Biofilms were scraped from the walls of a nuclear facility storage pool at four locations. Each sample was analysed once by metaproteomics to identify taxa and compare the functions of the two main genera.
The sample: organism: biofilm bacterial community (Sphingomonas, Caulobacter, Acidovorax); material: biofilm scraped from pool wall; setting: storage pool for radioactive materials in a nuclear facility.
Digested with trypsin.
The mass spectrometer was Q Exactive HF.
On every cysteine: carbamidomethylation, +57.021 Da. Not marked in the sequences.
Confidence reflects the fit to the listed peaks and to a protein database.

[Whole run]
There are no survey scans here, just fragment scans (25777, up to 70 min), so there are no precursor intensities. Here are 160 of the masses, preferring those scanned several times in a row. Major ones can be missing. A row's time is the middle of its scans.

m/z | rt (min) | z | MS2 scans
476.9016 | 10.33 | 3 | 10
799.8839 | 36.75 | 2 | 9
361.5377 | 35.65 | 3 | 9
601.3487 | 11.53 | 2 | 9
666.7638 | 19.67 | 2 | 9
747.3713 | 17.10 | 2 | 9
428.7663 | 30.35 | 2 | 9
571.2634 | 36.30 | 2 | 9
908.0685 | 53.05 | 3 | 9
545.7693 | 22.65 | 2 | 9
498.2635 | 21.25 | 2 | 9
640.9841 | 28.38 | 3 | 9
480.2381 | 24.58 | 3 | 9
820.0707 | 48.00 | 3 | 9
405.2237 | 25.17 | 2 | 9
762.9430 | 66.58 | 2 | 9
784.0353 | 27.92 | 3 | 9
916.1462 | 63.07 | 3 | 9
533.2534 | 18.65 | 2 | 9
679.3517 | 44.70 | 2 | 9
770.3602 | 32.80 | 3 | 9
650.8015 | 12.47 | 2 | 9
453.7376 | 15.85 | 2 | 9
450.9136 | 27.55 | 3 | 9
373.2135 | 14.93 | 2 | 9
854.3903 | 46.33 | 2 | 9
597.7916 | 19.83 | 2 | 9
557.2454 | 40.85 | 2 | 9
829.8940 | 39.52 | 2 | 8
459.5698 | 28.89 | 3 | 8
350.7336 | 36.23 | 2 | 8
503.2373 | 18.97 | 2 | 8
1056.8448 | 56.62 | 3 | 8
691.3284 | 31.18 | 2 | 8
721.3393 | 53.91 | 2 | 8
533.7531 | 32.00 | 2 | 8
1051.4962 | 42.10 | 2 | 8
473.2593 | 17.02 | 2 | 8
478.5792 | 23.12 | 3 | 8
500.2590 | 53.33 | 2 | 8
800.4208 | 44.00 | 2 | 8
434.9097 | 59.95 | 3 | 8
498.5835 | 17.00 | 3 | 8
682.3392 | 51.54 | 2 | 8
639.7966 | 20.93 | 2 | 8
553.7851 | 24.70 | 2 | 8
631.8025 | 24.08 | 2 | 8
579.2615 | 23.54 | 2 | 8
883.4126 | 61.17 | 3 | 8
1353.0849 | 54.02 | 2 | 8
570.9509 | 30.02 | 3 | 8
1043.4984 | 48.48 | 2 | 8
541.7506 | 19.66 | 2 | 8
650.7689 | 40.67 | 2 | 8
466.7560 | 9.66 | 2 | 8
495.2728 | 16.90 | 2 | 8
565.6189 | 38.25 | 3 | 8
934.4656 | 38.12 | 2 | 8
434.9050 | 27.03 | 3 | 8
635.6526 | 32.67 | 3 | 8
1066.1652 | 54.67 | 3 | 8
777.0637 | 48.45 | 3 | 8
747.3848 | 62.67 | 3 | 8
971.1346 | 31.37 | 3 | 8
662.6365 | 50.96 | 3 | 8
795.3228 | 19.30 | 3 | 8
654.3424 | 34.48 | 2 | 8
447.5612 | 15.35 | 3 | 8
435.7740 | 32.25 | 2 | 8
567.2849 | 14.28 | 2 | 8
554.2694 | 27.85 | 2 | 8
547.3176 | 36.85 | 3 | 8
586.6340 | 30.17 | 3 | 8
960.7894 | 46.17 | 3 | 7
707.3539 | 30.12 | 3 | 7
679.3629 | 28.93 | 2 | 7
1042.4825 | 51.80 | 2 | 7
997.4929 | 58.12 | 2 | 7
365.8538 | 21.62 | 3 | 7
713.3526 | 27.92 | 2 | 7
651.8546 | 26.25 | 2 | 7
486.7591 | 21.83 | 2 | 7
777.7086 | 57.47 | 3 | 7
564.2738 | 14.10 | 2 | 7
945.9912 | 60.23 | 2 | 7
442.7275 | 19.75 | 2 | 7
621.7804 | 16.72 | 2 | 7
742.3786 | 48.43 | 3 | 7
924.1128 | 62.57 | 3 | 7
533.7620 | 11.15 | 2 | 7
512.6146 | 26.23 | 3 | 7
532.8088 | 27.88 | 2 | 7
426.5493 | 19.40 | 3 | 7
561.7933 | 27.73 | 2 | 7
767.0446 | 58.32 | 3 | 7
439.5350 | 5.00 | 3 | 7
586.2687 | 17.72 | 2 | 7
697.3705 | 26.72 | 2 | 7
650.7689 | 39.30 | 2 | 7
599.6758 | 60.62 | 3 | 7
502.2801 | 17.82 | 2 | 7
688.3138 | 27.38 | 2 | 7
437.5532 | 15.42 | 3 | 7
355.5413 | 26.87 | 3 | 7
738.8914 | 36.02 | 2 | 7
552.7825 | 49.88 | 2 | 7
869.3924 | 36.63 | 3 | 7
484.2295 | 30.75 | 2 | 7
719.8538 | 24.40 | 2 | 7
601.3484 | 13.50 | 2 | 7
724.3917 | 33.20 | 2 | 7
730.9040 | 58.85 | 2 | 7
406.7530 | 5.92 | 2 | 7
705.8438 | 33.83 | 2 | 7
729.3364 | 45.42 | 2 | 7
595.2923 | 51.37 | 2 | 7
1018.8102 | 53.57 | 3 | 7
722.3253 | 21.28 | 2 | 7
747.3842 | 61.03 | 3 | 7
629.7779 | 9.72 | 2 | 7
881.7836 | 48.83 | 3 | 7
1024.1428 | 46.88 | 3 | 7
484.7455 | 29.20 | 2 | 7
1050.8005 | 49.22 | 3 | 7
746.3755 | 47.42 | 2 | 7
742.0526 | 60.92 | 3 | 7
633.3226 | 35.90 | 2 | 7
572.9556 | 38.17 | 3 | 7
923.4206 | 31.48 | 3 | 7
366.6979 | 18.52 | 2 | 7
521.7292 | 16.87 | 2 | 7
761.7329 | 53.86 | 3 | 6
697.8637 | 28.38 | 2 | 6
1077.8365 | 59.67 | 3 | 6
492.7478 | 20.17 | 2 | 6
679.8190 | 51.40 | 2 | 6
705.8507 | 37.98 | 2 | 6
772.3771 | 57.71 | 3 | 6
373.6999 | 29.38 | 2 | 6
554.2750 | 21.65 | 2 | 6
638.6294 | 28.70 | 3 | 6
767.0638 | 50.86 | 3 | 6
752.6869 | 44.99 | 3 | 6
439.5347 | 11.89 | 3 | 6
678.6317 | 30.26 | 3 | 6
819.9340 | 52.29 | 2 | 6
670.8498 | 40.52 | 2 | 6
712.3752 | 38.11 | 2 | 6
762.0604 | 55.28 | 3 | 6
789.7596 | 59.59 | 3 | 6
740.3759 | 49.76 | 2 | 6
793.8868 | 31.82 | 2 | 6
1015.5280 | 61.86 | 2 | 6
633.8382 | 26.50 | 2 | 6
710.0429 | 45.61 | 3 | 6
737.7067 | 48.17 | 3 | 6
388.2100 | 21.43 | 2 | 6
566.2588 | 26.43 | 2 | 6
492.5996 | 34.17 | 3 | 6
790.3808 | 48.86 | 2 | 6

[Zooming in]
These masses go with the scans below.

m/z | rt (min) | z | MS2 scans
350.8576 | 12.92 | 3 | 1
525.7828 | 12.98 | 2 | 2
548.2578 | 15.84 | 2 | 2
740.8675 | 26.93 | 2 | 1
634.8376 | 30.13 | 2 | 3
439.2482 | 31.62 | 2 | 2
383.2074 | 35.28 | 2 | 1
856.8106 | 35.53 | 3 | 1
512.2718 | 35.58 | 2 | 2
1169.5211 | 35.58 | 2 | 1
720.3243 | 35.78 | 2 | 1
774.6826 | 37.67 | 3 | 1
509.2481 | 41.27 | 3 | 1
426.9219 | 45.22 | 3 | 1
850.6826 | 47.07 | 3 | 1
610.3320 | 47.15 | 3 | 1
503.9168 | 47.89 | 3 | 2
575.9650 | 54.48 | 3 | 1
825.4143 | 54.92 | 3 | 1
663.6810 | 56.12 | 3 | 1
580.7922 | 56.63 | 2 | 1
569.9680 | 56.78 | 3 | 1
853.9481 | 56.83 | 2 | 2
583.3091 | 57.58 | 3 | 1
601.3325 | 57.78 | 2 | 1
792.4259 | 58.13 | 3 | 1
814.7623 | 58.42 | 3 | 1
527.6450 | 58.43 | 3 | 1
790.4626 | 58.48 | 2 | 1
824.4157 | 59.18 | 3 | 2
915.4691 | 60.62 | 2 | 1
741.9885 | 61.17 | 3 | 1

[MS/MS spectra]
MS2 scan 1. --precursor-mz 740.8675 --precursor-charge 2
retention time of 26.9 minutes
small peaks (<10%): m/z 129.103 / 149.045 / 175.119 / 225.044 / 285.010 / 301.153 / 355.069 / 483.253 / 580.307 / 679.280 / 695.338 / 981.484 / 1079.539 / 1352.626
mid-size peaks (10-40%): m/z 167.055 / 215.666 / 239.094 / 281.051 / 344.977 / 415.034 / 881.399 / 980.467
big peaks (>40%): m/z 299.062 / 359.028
Proposed sequence: KGDTVVADDEYIR
Confidence: 99%
Lower-ranked matches: n/a
Peak assignments: 175.119 y1; 580.307 y4; 695.338 y5; 881.399 y7; 980.467 y8; 1079.539 y9; 1352.626 y12; 301.153 b3; 483.253 b5-H2O

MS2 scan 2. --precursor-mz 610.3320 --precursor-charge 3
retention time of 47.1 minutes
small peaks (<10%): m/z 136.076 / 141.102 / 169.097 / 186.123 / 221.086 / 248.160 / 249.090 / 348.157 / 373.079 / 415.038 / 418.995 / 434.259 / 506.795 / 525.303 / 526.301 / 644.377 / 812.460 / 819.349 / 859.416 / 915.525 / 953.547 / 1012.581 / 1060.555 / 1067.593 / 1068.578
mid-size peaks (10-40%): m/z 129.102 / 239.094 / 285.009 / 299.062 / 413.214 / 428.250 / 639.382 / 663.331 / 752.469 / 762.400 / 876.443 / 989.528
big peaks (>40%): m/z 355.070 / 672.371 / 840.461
Proposed sequence: KGELPFPAINVNDSVTK
Confidence: 99%
Lower-ranked matches: n/a
Peak assignments: 248.160 y2; 434.259 y4; 663.331 y6; 762.400 y7; 876.443 y8; 989.528 y9; 1060.555 y10; 186.123 b2; 428.250 b4; 525.303 b5; 672.371 b6; 840.461 b8; 953.547 b9; 1067.593 b10; 129.102 y1-H2O; 859.416 y8-NH3; 169.097 b2-NH3; 644.377 a6
Further peaks fit a co-eluting peptide: M[Oxidation]TVELNDPYILIHEK (3+, m/z 610.98): 249.090 b2; 348.157 b3; 413.214 y3; 526.301 y4; 639.382 y5; 752.469 y6; 915.525 y7; 1012.581 y8

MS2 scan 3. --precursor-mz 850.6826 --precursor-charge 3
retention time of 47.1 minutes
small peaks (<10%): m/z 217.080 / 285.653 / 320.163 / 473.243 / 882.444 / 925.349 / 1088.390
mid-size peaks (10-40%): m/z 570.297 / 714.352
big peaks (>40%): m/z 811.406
Proposed sequence: TGTCNFDEYFSEGCAPGSPPNSR
Confidence: 90%
Lower-ranked matches: n/a
Peak assignments: 473.243 y4; 570.297 y5; 285.653 y5++; 714.352 y7; 811.406 y8; 882.444 y9; 925.349 b8; 1088.390 b9; 320.163 y6-H2O++; 217.080 int SE

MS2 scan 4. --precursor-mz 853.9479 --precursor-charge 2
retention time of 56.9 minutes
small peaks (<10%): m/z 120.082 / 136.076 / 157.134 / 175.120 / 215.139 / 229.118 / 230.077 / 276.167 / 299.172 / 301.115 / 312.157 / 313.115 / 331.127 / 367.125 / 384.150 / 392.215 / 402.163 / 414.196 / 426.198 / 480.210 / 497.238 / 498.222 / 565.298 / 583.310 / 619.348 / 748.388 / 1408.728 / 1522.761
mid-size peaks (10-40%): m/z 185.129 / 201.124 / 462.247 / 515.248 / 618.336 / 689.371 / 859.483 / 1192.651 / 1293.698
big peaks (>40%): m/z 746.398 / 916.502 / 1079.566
Proposed sequence: IANDTLYGLGAGVWTR
Confidence: 99%
Lower-ranked matches: n/a
Peak assignments: 175.120 y1; 276.167 y2; 462.247 y3; 618.336 y5; 689.371 y6; 746.398 y7; 859.483 y8; 916.502 y9; 1079.566 y10; 1192.651 y11; 1293.698 y12; 1408.728 y13; 1522.761 y14; 185.129 b2; 299.172 b3; 414.196 b4; 515.248 b5; 497.238 b5-H2O; 498.222 b5-NH3; 157.134 a2; 215.139 int TL; 230.077 int ND; 301.115 int AND; 313.115 int NDT-H2O; 331.127 int NDT; 402.163 int ANDT; 136.076 imm Y

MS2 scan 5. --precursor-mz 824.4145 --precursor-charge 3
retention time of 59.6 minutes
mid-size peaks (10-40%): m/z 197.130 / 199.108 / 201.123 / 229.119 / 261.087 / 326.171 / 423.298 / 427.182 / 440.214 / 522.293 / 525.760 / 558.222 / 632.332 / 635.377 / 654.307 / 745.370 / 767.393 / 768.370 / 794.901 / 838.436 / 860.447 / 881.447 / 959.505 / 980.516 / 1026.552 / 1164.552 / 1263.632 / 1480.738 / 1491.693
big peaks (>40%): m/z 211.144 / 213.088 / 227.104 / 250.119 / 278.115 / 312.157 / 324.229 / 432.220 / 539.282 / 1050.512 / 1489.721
Proposed sequence: MDPDVPLIVPEVNPDAIDGYTAK selected as M+2
Confidence: 99%
Lower-ranked matches: n/a
Peak assignments: 539.282 y5; 654.307 y6; 767.393 y7; 838.436 y8; 1050.512 y10; 525.760 y10++; 1164.552 y11; 1263.632 y12; 1489.721 y14; 745.370 y14++; 794.901 y15++; 558.222 b5; 768.370 b7; 881.447 b8; 980.516 b9; 201.123 y2-NH3; 312.157 int PDV; 324.229 int PLI; 326.171 int VPE; 423.298 int VPLI; 427.182 int DPDV; 440.214 int PEVN; 522.293 int PDVPL; 635.377 int PDVPLI

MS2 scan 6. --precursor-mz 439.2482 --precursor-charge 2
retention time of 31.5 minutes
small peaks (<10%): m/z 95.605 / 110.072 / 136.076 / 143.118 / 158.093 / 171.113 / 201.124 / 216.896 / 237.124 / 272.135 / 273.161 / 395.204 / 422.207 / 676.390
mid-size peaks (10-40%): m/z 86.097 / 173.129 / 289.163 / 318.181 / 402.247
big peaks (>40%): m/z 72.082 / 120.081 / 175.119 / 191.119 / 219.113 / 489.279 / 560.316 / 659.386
Proposed sequence: AFVASIGGR
Confidence: 99%
Lower-ranked matches: n/a
Peak assignments: 175.119 y1; 289.163 y3; 402.247 y4; 489.279 y5; 560.316 y6; 659.386 y7; 219.113 b2; 318.181 b3; 158.093 y1-NH3; 272.135 y3-NH3; 191.119 a2; 143.118 int VA-CO; 171.113 int VA; 173.129 int SI-CO; 201.124 int SI; 72.082 imm V; 86.097 imm L/I; 120.081 imm F

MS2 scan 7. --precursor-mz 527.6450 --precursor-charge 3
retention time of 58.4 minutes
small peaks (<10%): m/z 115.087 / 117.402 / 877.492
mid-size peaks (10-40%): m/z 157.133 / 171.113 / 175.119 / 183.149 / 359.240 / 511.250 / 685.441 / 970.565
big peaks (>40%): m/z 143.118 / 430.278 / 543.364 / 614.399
Proposed sequence: GLTPIQGDLAAIAAIR selected as M+1
Confidence: 99%
Lower-ranked matches: n/a
Peak assignments: 175.119 y1; 359.240 y3; 430.278 y4; 543.364 y5; 614.399 y6; 685.441 y7; 970.565 y10; 171.113 b2; 143.118 a2; 511.250 int PIQGD

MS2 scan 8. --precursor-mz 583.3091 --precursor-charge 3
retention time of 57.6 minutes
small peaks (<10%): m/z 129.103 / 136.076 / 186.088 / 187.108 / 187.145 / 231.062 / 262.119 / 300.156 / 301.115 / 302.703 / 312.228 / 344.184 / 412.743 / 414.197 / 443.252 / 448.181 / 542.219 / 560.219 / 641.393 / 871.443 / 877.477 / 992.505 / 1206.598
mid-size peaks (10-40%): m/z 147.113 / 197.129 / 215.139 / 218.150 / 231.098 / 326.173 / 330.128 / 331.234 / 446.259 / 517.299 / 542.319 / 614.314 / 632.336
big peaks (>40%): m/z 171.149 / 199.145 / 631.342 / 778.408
Proposed sequence: VVLTEVDDVFNADLAK
Confidence: 99%
Lower-ranked matches: n/a
Peak assignments: 147.113 y1; 218.150 y2; 331.234 y3; 446.259 y4; 517.299 y5; 631.342 y6; 778.408 y7; 877.477 y8; 992.505 y9; 1206.598 y11; 199.145 b2; 312.228 b3; 542.319 b5; 641.393 b6; 871.443 b8; 129.103 y1-H2O; 614.314 y6-NH3; 171.149 a2; 186.088 int NA; 187.145 int LT-CO; 197.129 int LT-H2O; 215.139 int LT; 231.062 int DD; 231.098 int TE; 262.119 int FN; 300.156 int ADL; 301.115 int NAD; 326.173 int LTE-H2O; 330.128 int VDD; 344.184 int LTE; 414.197 int NADL; 443.252 int VLTE; 448.181 int FNAD

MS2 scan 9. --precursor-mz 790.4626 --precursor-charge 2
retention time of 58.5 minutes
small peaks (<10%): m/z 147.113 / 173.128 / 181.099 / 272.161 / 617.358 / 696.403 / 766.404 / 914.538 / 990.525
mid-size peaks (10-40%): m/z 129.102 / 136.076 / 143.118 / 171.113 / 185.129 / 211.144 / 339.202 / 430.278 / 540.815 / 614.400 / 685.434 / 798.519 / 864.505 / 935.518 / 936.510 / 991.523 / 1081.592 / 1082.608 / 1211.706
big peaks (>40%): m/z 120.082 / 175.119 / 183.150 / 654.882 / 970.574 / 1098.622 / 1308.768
Proposed sequence: GLTPIQGDLAAIAAIR
Confidence: 99%
Lower-ranked matches: n/a
Peak assignments: 175.119 y1; 430.278 y4; 614.400 y6; 685.434 y7; 798.519 y8; 970.574 y10; 1098.622 y11; 1211.706 y12; 1308.768 y13; 654.882 y13++; 171.113 b2; 272.161 b3; 1081.592 y11-NH3; 540.815 y11-H2O++; 696.403 y14-H2O++; 143.118 a2; 183.150 int PI-CO; 185.129 int LA; 211.144 int PI; 339.202 int PIQ

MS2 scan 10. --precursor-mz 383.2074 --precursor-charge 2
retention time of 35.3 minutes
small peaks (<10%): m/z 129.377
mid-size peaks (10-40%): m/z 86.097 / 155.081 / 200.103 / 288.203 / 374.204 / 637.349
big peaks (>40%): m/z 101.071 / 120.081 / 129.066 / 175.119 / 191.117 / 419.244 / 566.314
Proposed sequence: GAAFMLR
Confidence: 99%
Lower-ranked matches: n/a
Peak assignments: 175.119 y1; 288.203 y2; 419.244 y3; 566.314 y4; 637.349 y5; 129.066 b2; 200.103 b3; 101.071 a2; 374.204 p-H2O++; 86.097 imm L/I; 120.081 imm F

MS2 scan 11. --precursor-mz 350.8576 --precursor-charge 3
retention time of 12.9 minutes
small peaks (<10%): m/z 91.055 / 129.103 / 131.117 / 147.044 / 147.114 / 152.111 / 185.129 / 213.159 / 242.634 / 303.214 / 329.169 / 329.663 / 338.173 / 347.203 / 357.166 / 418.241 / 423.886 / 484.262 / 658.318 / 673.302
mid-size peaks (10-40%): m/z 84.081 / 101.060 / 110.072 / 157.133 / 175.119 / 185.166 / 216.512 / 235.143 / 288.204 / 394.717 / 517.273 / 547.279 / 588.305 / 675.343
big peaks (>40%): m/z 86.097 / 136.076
Proposed sequence: YVIQEDRK
Confidence: 99%
Lower-ranked matches: n/a
Peak assignments: 147.114 y1; 303.214 y2; 152.111 y2++; 418.241 y3; 547.279 y4; 675.343 y5; 338.173 y5++; 394.717 y6++; 129.103 y1-H2O; 658.318 y5-NH3; 329.169 y5-H2O++; 329.663 y5-NH3++; 235.143 a2; 185.166 int VI-CO; 213.159 int VI; 84.081 imm K-NH3; 86.097 imm L/I; 136.076 imm Y

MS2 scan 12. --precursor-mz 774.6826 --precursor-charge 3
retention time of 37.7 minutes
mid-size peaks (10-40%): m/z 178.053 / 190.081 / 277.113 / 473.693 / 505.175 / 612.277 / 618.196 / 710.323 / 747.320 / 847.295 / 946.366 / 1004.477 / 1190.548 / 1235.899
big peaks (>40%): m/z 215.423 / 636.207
Proposed sequence: MSGECAPNVSVSVSTSHTTISGGG
Confidence: 90%
Lower-ranked matches: n/a
Peak assignments: 190.081 y3; 277.113 y4; 1190.548 y13; 636.207 b6; 847.295 b8; 946.366 b9; 618.196 b6-H2O

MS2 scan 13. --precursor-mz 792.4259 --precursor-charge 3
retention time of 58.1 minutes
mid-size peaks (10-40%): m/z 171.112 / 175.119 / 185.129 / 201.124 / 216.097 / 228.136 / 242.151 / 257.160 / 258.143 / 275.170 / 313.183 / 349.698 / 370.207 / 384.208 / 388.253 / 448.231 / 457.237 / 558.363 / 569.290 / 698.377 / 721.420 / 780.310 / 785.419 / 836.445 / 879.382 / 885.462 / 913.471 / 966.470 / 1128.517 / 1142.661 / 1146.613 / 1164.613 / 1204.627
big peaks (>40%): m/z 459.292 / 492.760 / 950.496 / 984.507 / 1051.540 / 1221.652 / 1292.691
Proposed sequence: VAAQQSLSQAVAGLTNDYVALQK
Confidence: 99%
Lower-ranked matches: n/a
Peak assignments: 275.170 y2; 388.253 y3; 459.292 y4; 558.363 y5; 721.420 y6; 836.445 y7; 950.496 y8; 1051.540 y9; 1164.613 y10; 1221.652 y11; 1292.691 y12; 171.112 b2; 242.151 b3; 370.207 b4; 698.377 b7; 785.419 b8; 913.471 b9; 984.507 b10; 257.160 y2-H2O; 258.143 y2-NH3; 1146.613 y10-H2O; 1204.627 y11-NH3; 185.129 int AL; 201.124 int SL; 216.097 int QS; 228.136 int VAG; 457.237 int QQSL

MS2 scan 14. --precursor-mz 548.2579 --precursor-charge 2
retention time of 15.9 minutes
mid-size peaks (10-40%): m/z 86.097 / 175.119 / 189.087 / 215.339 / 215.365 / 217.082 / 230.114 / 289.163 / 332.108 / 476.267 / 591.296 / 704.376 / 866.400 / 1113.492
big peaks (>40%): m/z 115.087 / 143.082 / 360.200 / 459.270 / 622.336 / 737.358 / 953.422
Proposed sequence: AASEDYVANR
Confidence: 99%
Lower-ranked matches: n/a
Peak assignments: 175.119 y1; 289.163 y2; 360.200 y3; 459.270 y4; 622.336 y5; 737.358 y6; 866.400 y7; 143.082 b2; 230.114 b3; 115.087 a2; 189.087 int SE-CO; 217.082 int SE; 332.108 int SED

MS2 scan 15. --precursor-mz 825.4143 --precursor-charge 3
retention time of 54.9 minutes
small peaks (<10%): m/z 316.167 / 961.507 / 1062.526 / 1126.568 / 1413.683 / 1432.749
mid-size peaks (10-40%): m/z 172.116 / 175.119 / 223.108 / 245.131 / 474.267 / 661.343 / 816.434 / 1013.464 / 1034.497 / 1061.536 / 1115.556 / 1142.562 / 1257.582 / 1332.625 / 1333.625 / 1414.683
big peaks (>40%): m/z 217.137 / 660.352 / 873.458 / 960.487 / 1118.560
Proposed sequence: MLAEQGIHYVDVGTSGGVWGLER
Confidence: 90%
Lower-ranked matches: n/a
Peak assignments: 175.119 y1; 474.267 y4; 660.352 y5; 816.434 y7; 873.458 y8; 960.487 y9; 1061.536 y10; 1118.560 y11; 1115.556 y21++; 245.131 b2; 316.167 b3; 1142.562 b10; 1257.582 b11; 1413.683 b13; 1414.683 y14-NH3; 217.137 a2

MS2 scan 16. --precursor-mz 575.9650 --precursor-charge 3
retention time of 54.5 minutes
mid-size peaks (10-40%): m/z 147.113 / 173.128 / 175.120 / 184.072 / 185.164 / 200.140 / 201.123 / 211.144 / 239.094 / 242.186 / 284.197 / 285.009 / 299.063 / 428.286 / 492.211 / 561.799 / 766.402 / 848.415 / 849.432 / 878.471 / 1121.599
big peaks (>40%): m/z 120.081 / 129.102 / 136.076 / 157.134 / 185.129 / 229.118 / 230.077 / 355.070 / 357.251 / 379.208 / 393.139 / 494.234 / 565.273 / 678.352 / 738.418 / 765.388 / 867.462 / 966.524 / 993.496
Proposed sequence: NDYVIKDISLADFGR
Confidence: 99%
Lower-ranked matches: n/a
Peak assignments: 175.120 y1; 379.208 y3; 494.234 y4; 565.273 y5; 678.352 y6; 765.388 y7; 878.471 y8; 993.496 y9; 1121.599 y10; 230.077 b2; 393.139 b3; 492.211 b4; 848.415 b7; 173.128 int IS-CO; 201.123 int IS; 229.118 int DI; 242.186 int IK; 120.081 imm F; 136.076 imm Y
Further peaks fit a co-eluting peptide: ALVEYFAPLK (2+, m/z 575.83): 147.113 y1; 185.129 b2; 284.197 b3; 357.251 y3; 428.286 y4; 738.418 y6; 867.462 y7; 966.524 y8

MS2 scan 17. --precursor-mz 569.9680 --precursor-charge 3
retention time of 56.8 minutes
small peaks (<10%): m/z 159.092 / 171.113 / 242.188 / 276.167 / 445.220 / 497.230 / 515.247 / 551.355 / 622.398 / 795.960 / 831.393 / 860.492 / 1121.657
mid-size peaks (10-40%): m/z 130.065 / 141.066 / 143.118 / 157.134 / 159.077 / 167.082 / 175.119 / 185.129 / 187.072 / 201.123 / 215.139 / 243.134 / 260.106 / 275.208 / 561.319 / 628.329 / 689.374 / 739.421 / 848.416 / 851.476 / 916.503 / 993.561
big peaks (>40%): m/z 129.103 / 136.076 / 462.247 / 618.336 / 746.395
Proposed sequence: IANDTLYGLGAGVWTR selected as M+1
Confidence: 99%
Lower-ranked matches: n/a
Peak assignments: 175.119 y1; 276.167 y2; 462.247 y3; 561.319 y4; 618.336 y5; 689.374 y6; 746.395 y7; 916.503 y9; 185.129 b2; 515.247 b5; 628.329 b6; 848.416 b8; 445.220 y3-NH3; 831.393 b8-NH3; 157.134 a2; 143.118 int GL-CO; 171.113 int GL; 215.139 int TL; 136.076 imm Y; 159.092 imm W

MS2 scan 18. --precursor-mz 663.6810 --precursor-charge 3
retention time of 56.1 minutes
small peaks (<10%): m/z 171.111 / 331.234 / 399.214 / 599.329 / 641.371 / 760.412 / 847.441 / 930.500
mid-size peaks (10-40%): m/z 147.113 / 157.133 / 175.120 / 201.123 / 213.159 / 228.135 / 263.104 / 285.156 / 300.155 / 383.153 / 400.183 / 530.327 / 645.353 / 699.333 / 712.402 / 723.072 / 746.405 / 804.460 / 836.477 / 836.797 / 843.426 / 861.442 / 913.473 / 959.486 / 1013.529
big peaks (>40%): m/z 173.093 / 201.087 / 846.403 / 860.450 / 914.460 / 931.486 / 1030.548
Proposed sequence: AEVQGVDFLVANTDAQALK
Confidence: 99%
Lower-ranked matches: n/a
Peak assignments: 147.113 y1; 331.234 y3; 530.327 y5; 645.353 y6; 746.405 y7; 860.450 y8; 931.486 y9; 1030.548 y10; 201.087 b2; 300.155 b3; 699.333 b7; 846.403 b8; 959.486 b9; 843.426 y8-NH3; 913.473 y9-H2O; 914.460 y9-NH3; 1013.529 y10-NH3; 173.093 a2; 171.111 int VA; 213.159 int LV; 228.135 int VQ; 263.104 int DF; 285.156 int VQG; 400.183 int QGVD

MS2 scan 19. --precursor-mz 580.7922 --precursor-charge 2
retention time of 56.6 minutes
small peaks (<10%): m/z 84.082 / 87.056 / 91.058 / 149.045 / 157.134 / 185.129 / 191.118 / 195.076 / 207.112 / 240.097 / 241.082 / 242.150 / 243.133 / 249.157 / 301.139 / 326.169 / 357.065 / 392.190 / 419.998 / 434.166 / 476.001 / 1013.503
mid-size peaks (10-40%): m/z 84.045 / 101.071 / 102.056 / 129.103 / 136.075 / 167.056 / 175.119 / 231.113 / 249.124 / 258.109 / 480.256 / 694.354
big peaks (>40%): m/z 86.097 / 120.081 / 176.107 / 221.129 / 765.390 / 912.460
Proposed sequence: FTFADVASFR
Confidence: 95%
Lower-ranked matches: n/a
Peak assignments: 175.119 y1; 480.256 y4; 694.354 y6; 765.390 y7; 912.460 y8; 1013.503 y9; 249.124 b2; 392.190 y3-NH3; 231.113 b2-H2O; 221.129 a2; 120.081 imm F

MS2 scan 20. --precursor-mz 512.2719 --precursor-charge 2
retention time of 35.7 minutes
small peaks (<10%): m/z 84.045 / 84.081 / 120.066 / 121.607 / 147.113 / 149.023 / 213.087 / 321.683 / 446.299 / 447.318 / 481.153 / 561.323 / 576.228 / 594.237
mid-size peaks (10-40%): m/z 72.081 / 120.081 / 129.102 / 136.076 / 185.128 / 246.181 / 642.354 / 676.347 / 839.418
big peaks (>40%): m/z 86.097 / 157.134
Proposed sequence: AIYDDSIVK
Confidence: 99%
Lower-ranked matches: n/a
Peak assignments: 147.113 y1; 246.181 y2; 446.299 y4; 561.323 y5; 676.347 y6; 839.418 y7; 185.128 b2; 129.102 y1-H2O; 157.134 a2; 481.153 int YDDS; 72.081 imm V; 84.081 imm K-NH3; 86.097 imm L/I; 136.076 imm Y

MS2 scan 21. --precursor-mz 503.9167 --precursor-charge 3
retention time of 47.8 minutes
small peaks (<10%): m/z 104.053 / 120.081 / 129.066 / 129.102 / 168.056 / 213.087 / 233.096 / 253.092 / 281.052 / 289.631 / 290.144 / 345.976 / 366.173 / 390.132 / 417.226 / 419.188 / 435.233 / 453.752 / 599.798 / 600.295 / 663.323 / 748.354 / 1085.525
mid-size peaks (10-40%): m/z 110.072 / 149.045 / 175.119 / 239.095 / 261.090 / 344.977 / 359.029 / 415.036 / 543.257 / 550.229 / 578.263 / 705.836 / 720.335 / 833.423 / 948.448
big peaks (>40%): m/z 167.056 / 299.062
Proposed sequence: VPDLHDIGLMEDR
Confidence: 99%
Lower-ranked matches: n/a
Peak assignments: 175.119 y1; 290.144 y2; 419.188 y3; 550.229 y4; 663.323 y5; 720.335 y6; 833.423 y7; 948.448 y8; 543.257 y9++; 599.798 y10++; 705.836 y12++; 104.053 imm M; 110.072 imm H; 600.295 y10++ isotope

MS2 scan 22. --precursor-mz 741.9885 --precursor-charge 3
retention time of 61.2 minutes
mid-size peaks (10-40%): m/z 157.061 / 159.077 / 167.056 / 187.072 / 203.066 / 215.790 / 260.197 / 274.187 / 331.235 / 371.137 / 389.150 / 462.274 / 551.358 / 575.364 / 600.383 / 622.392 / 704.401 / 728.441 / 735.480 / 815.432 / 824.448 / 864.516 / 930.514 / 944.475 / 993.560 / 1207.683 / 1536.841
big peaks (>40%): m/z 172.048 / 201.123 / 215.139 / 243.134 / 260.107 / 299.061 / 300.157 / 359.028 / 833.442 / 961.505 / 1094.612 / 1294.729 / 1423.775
Proposed sequence: no confident match
Some peaks fit a peptide that may have been co-isolated: ADLEMQIESLTEELAYLKK (3+, m/z 742.05): 187.072 b2; 300.157 b3; 551.358 y4; 622.392 y5; 735.480 y6; 864.516 y7; 993.560 y8; 1094.612 y9; 1294.729 y11; 1423.775 y12

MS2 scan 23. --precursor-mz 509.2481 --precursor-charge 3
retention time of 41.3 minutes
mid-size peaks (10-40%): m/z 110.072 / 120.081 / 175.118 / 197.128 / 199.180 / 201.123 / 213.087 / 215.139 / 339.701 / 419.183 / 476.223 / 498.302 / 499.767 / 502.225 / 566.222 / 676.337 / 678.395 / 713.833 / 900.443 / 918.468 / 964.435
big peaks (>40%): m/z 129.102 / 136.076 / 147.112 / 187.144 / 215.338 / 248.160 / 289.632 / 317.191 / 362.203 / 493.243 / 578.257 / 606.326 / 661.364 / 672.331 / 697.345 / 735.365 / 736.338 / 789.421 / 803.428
Against scan 21, the neutral mass is about 15.99 Da heavier. Shared peaks include scan 21's y1 and y3. Shifted by that mass, divided by the ion's charge: that scan's y4 to 566.222, y6 to 736.338, y8 to 964.435, y12++ to 713.833.
Proposed sequence: VPDLHDIGLM[Oxidation]EDR
Confidence: 90%
Lower-ranked matches: n/a
Peak assignments: 175.118 y1; 419.183 y3; 566.222 y4; 736.338 y6; 964.435 y8; 713.833 y12++; 476.223 y12+++; 197.128 b2; 502.225 y4-CH4SO; 672.331 y6-CH4SO; 900.443 y8-CH4SO; 110.072 imm H

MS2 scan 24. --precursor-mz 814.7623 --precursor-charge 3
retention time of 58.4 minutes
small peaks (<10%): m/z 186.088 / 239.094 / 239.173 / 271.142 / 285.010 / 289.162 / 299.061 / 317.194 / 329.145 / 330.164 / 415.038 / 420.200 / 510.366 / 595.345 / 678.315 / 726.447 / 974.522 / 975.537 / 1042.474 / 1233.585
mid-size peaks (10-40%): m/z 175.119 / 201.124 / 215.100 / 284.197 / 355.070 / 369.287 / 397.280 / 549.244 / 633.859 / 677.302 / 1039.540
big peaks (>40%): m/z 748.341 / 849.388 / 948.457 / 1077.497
Proposed sequence: LGLLLSEIGQANGVEVTAQEMNR
Confidence: 99%
Lower-ranked matches: n/a
Peak assignments: 175.119 y1; 289.162 y2; 420.200 y3; 549.244 y4; 677.302 y5; 748.341 y6; 849.388 y7; 948.457 y8; 1077.497 y9; 1233.585 y11; 284.197 b3; 397.280 b4; 510.366 b5; 726.447 b7; 369.287 a4; 186.088 int GQ; 201.124 int LS; 271.142 int NGV; 329.145 int AQE; 330.164 int LSE

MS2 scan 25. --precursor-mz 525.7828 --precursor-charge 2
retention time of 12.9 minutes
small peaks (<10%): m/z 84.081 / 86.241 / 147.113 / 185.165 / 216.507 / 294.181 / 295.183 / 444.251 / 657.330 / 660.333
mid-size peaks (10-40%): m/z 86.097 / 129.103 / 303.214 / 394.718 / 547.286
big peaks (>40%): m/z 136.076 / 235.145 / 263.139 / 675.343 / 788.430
Same neutral mass as scan 11, at another charge and at about the same time. Recurring here: that scan's y1, y2, y4, y5 and y6++.
Proposed sequence: YVIQEDRK
Confidence: 99%
Lower-ranked matches: n/a
Peak assignments: 147.113 y1; 303.214 y2; 547.286 y4; 675.343 y5; 788.430 y6; 394.718 y6++; 444.251 y7++; 263.139 b2; 129.103 y1-H2O; 657.330 y5-H2O; 235.145 a2; 84.081 imm K-NH3; 86.097 imm L/I; 136.076 imm Y

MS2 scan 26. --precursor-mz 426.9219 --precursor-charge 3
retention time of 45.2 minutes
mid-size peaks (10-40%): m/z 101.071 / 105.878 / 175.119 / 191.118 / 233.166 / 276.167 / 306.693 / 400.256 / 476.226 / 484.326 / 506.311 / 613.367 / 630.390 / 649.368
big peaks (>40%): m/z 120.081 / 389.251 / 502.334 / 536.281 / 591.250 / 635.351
Proposed sequence: LHDIGIQLLTR
Confidence: 99%
Lower-ranked matches: n/a
Peak assignments: 175.119 y1; 276.167 y2; 389.251 y3; 502.334 y4; 630.390 y5; 536.281 b5; 649.368 b6; 484.326 y4-H2O; 613.367 y5-NH3; 306.693 y5-H2O++; 101.071 imm Q

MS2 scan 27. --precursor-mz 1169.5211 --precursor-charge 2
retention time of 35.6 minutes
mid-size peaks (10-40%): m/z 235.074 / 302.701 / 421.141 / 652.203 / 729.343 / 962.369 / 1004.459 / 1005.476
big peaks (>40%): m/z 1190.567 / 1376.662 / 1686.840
Compared with scan 12, the neutral mass is about 16.00 Da heavier. Recurring here: that scan's y13. Moved by the same mass: that scan's b6 to 652.203, b9 to 962.369.
Proposed sequence: M[Oxidation]SGECAPNVSVSVSTSHTTISGGG
Confidence: 90%
Lower-ranked matches: n/a
Peak assignments: 729.343 y8; 1004.459 y11; 1190.567 y13; 1376.662 y15; 1686.840 y18; 235.074 b2; 421.141 b4; 652.203 b6; 962.369 b9

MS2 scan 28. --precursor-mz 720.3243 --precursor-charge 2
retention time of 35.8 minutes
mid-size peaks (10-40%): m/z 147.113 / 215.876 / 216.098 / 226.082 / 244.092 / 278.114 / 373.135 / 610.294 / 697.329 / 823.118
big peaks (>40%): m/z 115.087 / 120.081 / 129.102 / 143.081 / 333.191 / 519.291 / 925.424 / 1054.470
Proposed sequence: AANEENYESVWK
Confidence: 99%
Lower-ranked matches: n/a
Peak assignments: 147.113 y1; 333.191 y2; 519.291 y4; 925.424 y7; 1054.470 y8; 143.081 b2; 129.102 y1-H2O; 115.087 a2; 216.098 int NE-CO; 226.082 int NE-H2O; 244.092 int NE; 278.114 int NY; 373.135 int NEE

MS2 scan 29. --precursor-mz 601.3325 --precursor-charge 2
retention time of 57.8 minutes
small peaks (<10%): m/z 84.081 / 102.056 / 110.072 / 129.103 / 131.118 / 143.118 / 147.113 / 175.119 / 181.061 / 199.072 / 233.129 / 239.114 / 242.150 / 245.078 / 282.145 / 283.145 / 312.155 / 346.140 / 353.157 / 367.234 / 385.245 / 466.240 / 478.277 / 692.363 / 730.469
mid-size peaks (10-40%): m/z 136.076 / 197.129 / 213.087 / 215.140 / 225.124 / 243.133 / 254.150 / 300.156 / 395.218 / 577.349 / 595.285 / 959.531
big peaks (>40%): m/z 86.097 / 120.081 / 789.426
Proposed sequence: ELGLPDVFVGR
Confidence: 99%
Lower-ranked matches: n/a
Peak assignments: 175.119 y1; 478.277 y4; 577.349 y5; 789.426 y7; 395.218 y7++; 959.531 y9; 243.133 b2; 300.156 b3; 225.124 b2-H2O; 282.145 b3-H2O; 102.056 a1; 215.140 a2; 213.087 int PD; 312.155 int PDV; 86.097 imm L/I; 120.081 imm F

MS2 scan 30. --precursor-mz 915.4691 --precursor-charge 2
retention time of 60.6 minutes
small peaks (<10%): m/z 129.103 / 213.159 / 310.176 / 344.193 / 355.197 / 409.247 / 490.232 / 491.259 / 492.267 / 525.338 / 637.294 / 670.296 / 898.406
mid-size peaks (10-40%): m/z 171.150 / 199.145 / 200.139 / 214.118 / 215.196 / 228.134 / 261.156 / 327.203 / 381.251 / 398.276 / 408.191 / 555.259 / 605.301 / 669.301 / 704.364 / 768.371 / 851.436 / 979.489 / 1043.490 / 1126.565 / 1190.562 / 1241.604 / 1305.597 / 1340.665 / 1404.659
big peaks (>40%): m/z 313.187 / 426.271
Proposed sequence: VVNLVDFGAFVNFM[Oxidation]GGK
Confidence: 99%
Lower-ranked matches: n/a
Peak assignments: 261.156 y3; 408.191 y4; 555.259 y5; 669.301 y6; 768.371 y7; 1043.490 y10; 1190.562 y11; 1305.597 y12; 1404.659 y13; 199.145 b2; 313.187 b3; 426.271 b4; 525.338 b5; 129.103 y1-H2O; 344.193 y4-CH4SO; 491.259 y5-CH4SO; 605.301 y6-CH4SO; 851.436 y8-CH4SO; 898.406 y8-NH3; 1126.565 y11-CH4SO; 1340.665 y13-CH4SO; 409.247 b4-NH3; 171.150 a2; 398.276 a4; 200.139 int NL-CO; 213.159 int LV; 214.118 int VN; 228.134 int NL; 327.203 int VNL

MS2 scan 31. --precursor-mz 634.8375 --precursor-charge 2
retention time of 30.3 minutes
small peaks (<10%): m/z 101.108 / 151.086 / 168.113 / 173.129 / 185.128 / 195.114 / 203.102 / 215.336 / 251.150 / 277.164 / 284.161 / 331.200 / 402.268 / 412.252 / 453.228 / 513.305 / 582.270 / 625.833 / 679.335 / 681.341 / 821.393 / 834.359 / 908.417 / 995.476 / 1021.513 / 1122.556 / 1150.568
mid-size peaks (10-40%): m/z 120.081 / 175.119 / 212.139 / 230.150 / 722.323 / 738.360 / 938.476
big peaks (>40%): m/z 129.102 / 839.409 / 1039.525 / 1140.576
Proposed sequence: KTTVTGVEMFR
Confidence: 99%
Lower-ranked matches: n/a
Peak assignments: 175.119 y1; 453.228 y3; 582.270 y4; 681.341 y5; 738.360 y6; 839.409 y7; 938.476 y8; 1039.525 y9; 1140.576 y10; 230.150 b2; 331.200 b3; 821.393 y7-H2O; 1021.513 y9-H2O; 1122.556 y10-H2O; 212.139 b2-H2O; 412.252 b4-H2O; 513.305 b5-H2O; 101.108 a1; 625.833 p-H2O++; 203.102 int TT; 120.081 imm F

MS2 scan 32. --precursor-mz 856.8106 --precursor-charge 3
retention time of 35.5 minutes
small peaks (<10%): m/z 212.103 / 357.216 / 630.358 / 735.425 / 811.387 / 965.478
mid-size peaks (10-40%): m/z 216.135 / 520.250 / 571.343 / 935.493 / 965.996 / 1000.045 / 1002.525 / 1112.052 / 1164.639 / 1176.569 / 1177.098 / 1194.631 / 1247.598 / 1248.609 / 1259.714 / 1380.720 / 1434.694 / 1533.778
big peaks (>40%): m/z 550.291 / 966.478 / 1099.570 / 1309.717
Proposed sequence: IKDTLKPGTPHAPLPAGSEELALGR
Confidence: 90%
Lower-ranked matches: n/a
Peak assignments: 1002.525 y10; 1099.570 y11; 550.291 y11++; 1309.717 y13; 935.493 y19++; 357.216 b3; 571.343 b5; 1259.714 b12; 630.358 b12++; 735.425 b14++; 1194.631 y12-H2O

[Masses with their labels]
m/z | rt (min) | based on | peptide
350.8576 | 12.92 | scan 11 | YVIQEDRK
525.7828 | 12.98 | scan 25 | YVIQEDRK
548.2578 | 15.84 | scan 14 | AASEDYVANR
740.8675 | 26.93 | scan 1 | KGDTVVADDEYIR
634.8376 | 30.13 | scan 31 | KTTVTGVEMFR
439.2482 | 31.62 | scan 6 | AFVASIGGR
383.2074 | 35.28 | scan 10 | GAAFMLR
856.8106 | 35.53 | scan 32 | IKDTLKPGTPHAPLPAGSEELALGR
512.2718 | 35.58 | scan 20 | AIYDDSIVK
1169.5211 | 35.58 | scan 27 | M[Oxidation]SGECAPNVSVSVSTSHTTISGGG
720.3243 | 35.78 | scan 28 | AANEENYESVWK
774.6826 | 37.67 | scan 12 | MSGECAPNVSVSVSTSHTTISGGG
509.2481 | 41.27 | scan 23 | VPDLHDIGLM[Oxidation]EDR
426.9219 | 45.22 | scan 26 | LHDIGIQLLTR
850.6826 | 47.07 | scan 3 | TGTCNFDEYFSEGCAPGSPPNSR
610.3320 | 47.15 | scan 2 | KGELPFPAINVNDSVTK
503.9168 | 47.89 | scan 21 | VPDLHDIGLMEDR
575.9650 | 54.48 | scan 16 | NDYVIKDISLADFGR
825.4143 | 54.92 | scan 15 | MLAEQGIHYVDVGTSGGVWGLER
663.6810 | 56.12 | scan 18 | AEVQGVDFLVANTDAQALK
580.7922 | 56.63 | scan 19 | FTFADVASFR
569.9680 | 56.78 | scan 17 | IANDTLYGLGAGVWTR selected as M+1
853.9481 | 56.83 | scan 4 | IANDTLYGLGAGVWTR
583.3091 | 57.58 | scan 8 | VVLTEVDDVFNADLAK
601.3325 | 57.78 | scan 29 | ELGLPDVFVGR
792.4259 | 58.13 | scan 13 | VAAQQSLSQAVAGLTNDYVALQK
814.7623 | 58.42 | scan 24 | LGLLLSEIGQANGVEVTAQEMNR
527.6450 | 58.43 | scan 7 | GLTPIQGDLAAIAAIR selected as M+1
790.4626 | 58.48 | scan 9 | GLTPIQGDLAAIAAIR
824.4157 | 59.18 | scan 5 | MDPDVPLIVPEVNPDAIDGYTAK selected as M+2
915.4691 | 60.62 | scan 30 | VVNLVDFGAFVNFM[Oxidation]GGK
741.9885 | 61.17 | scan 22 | no label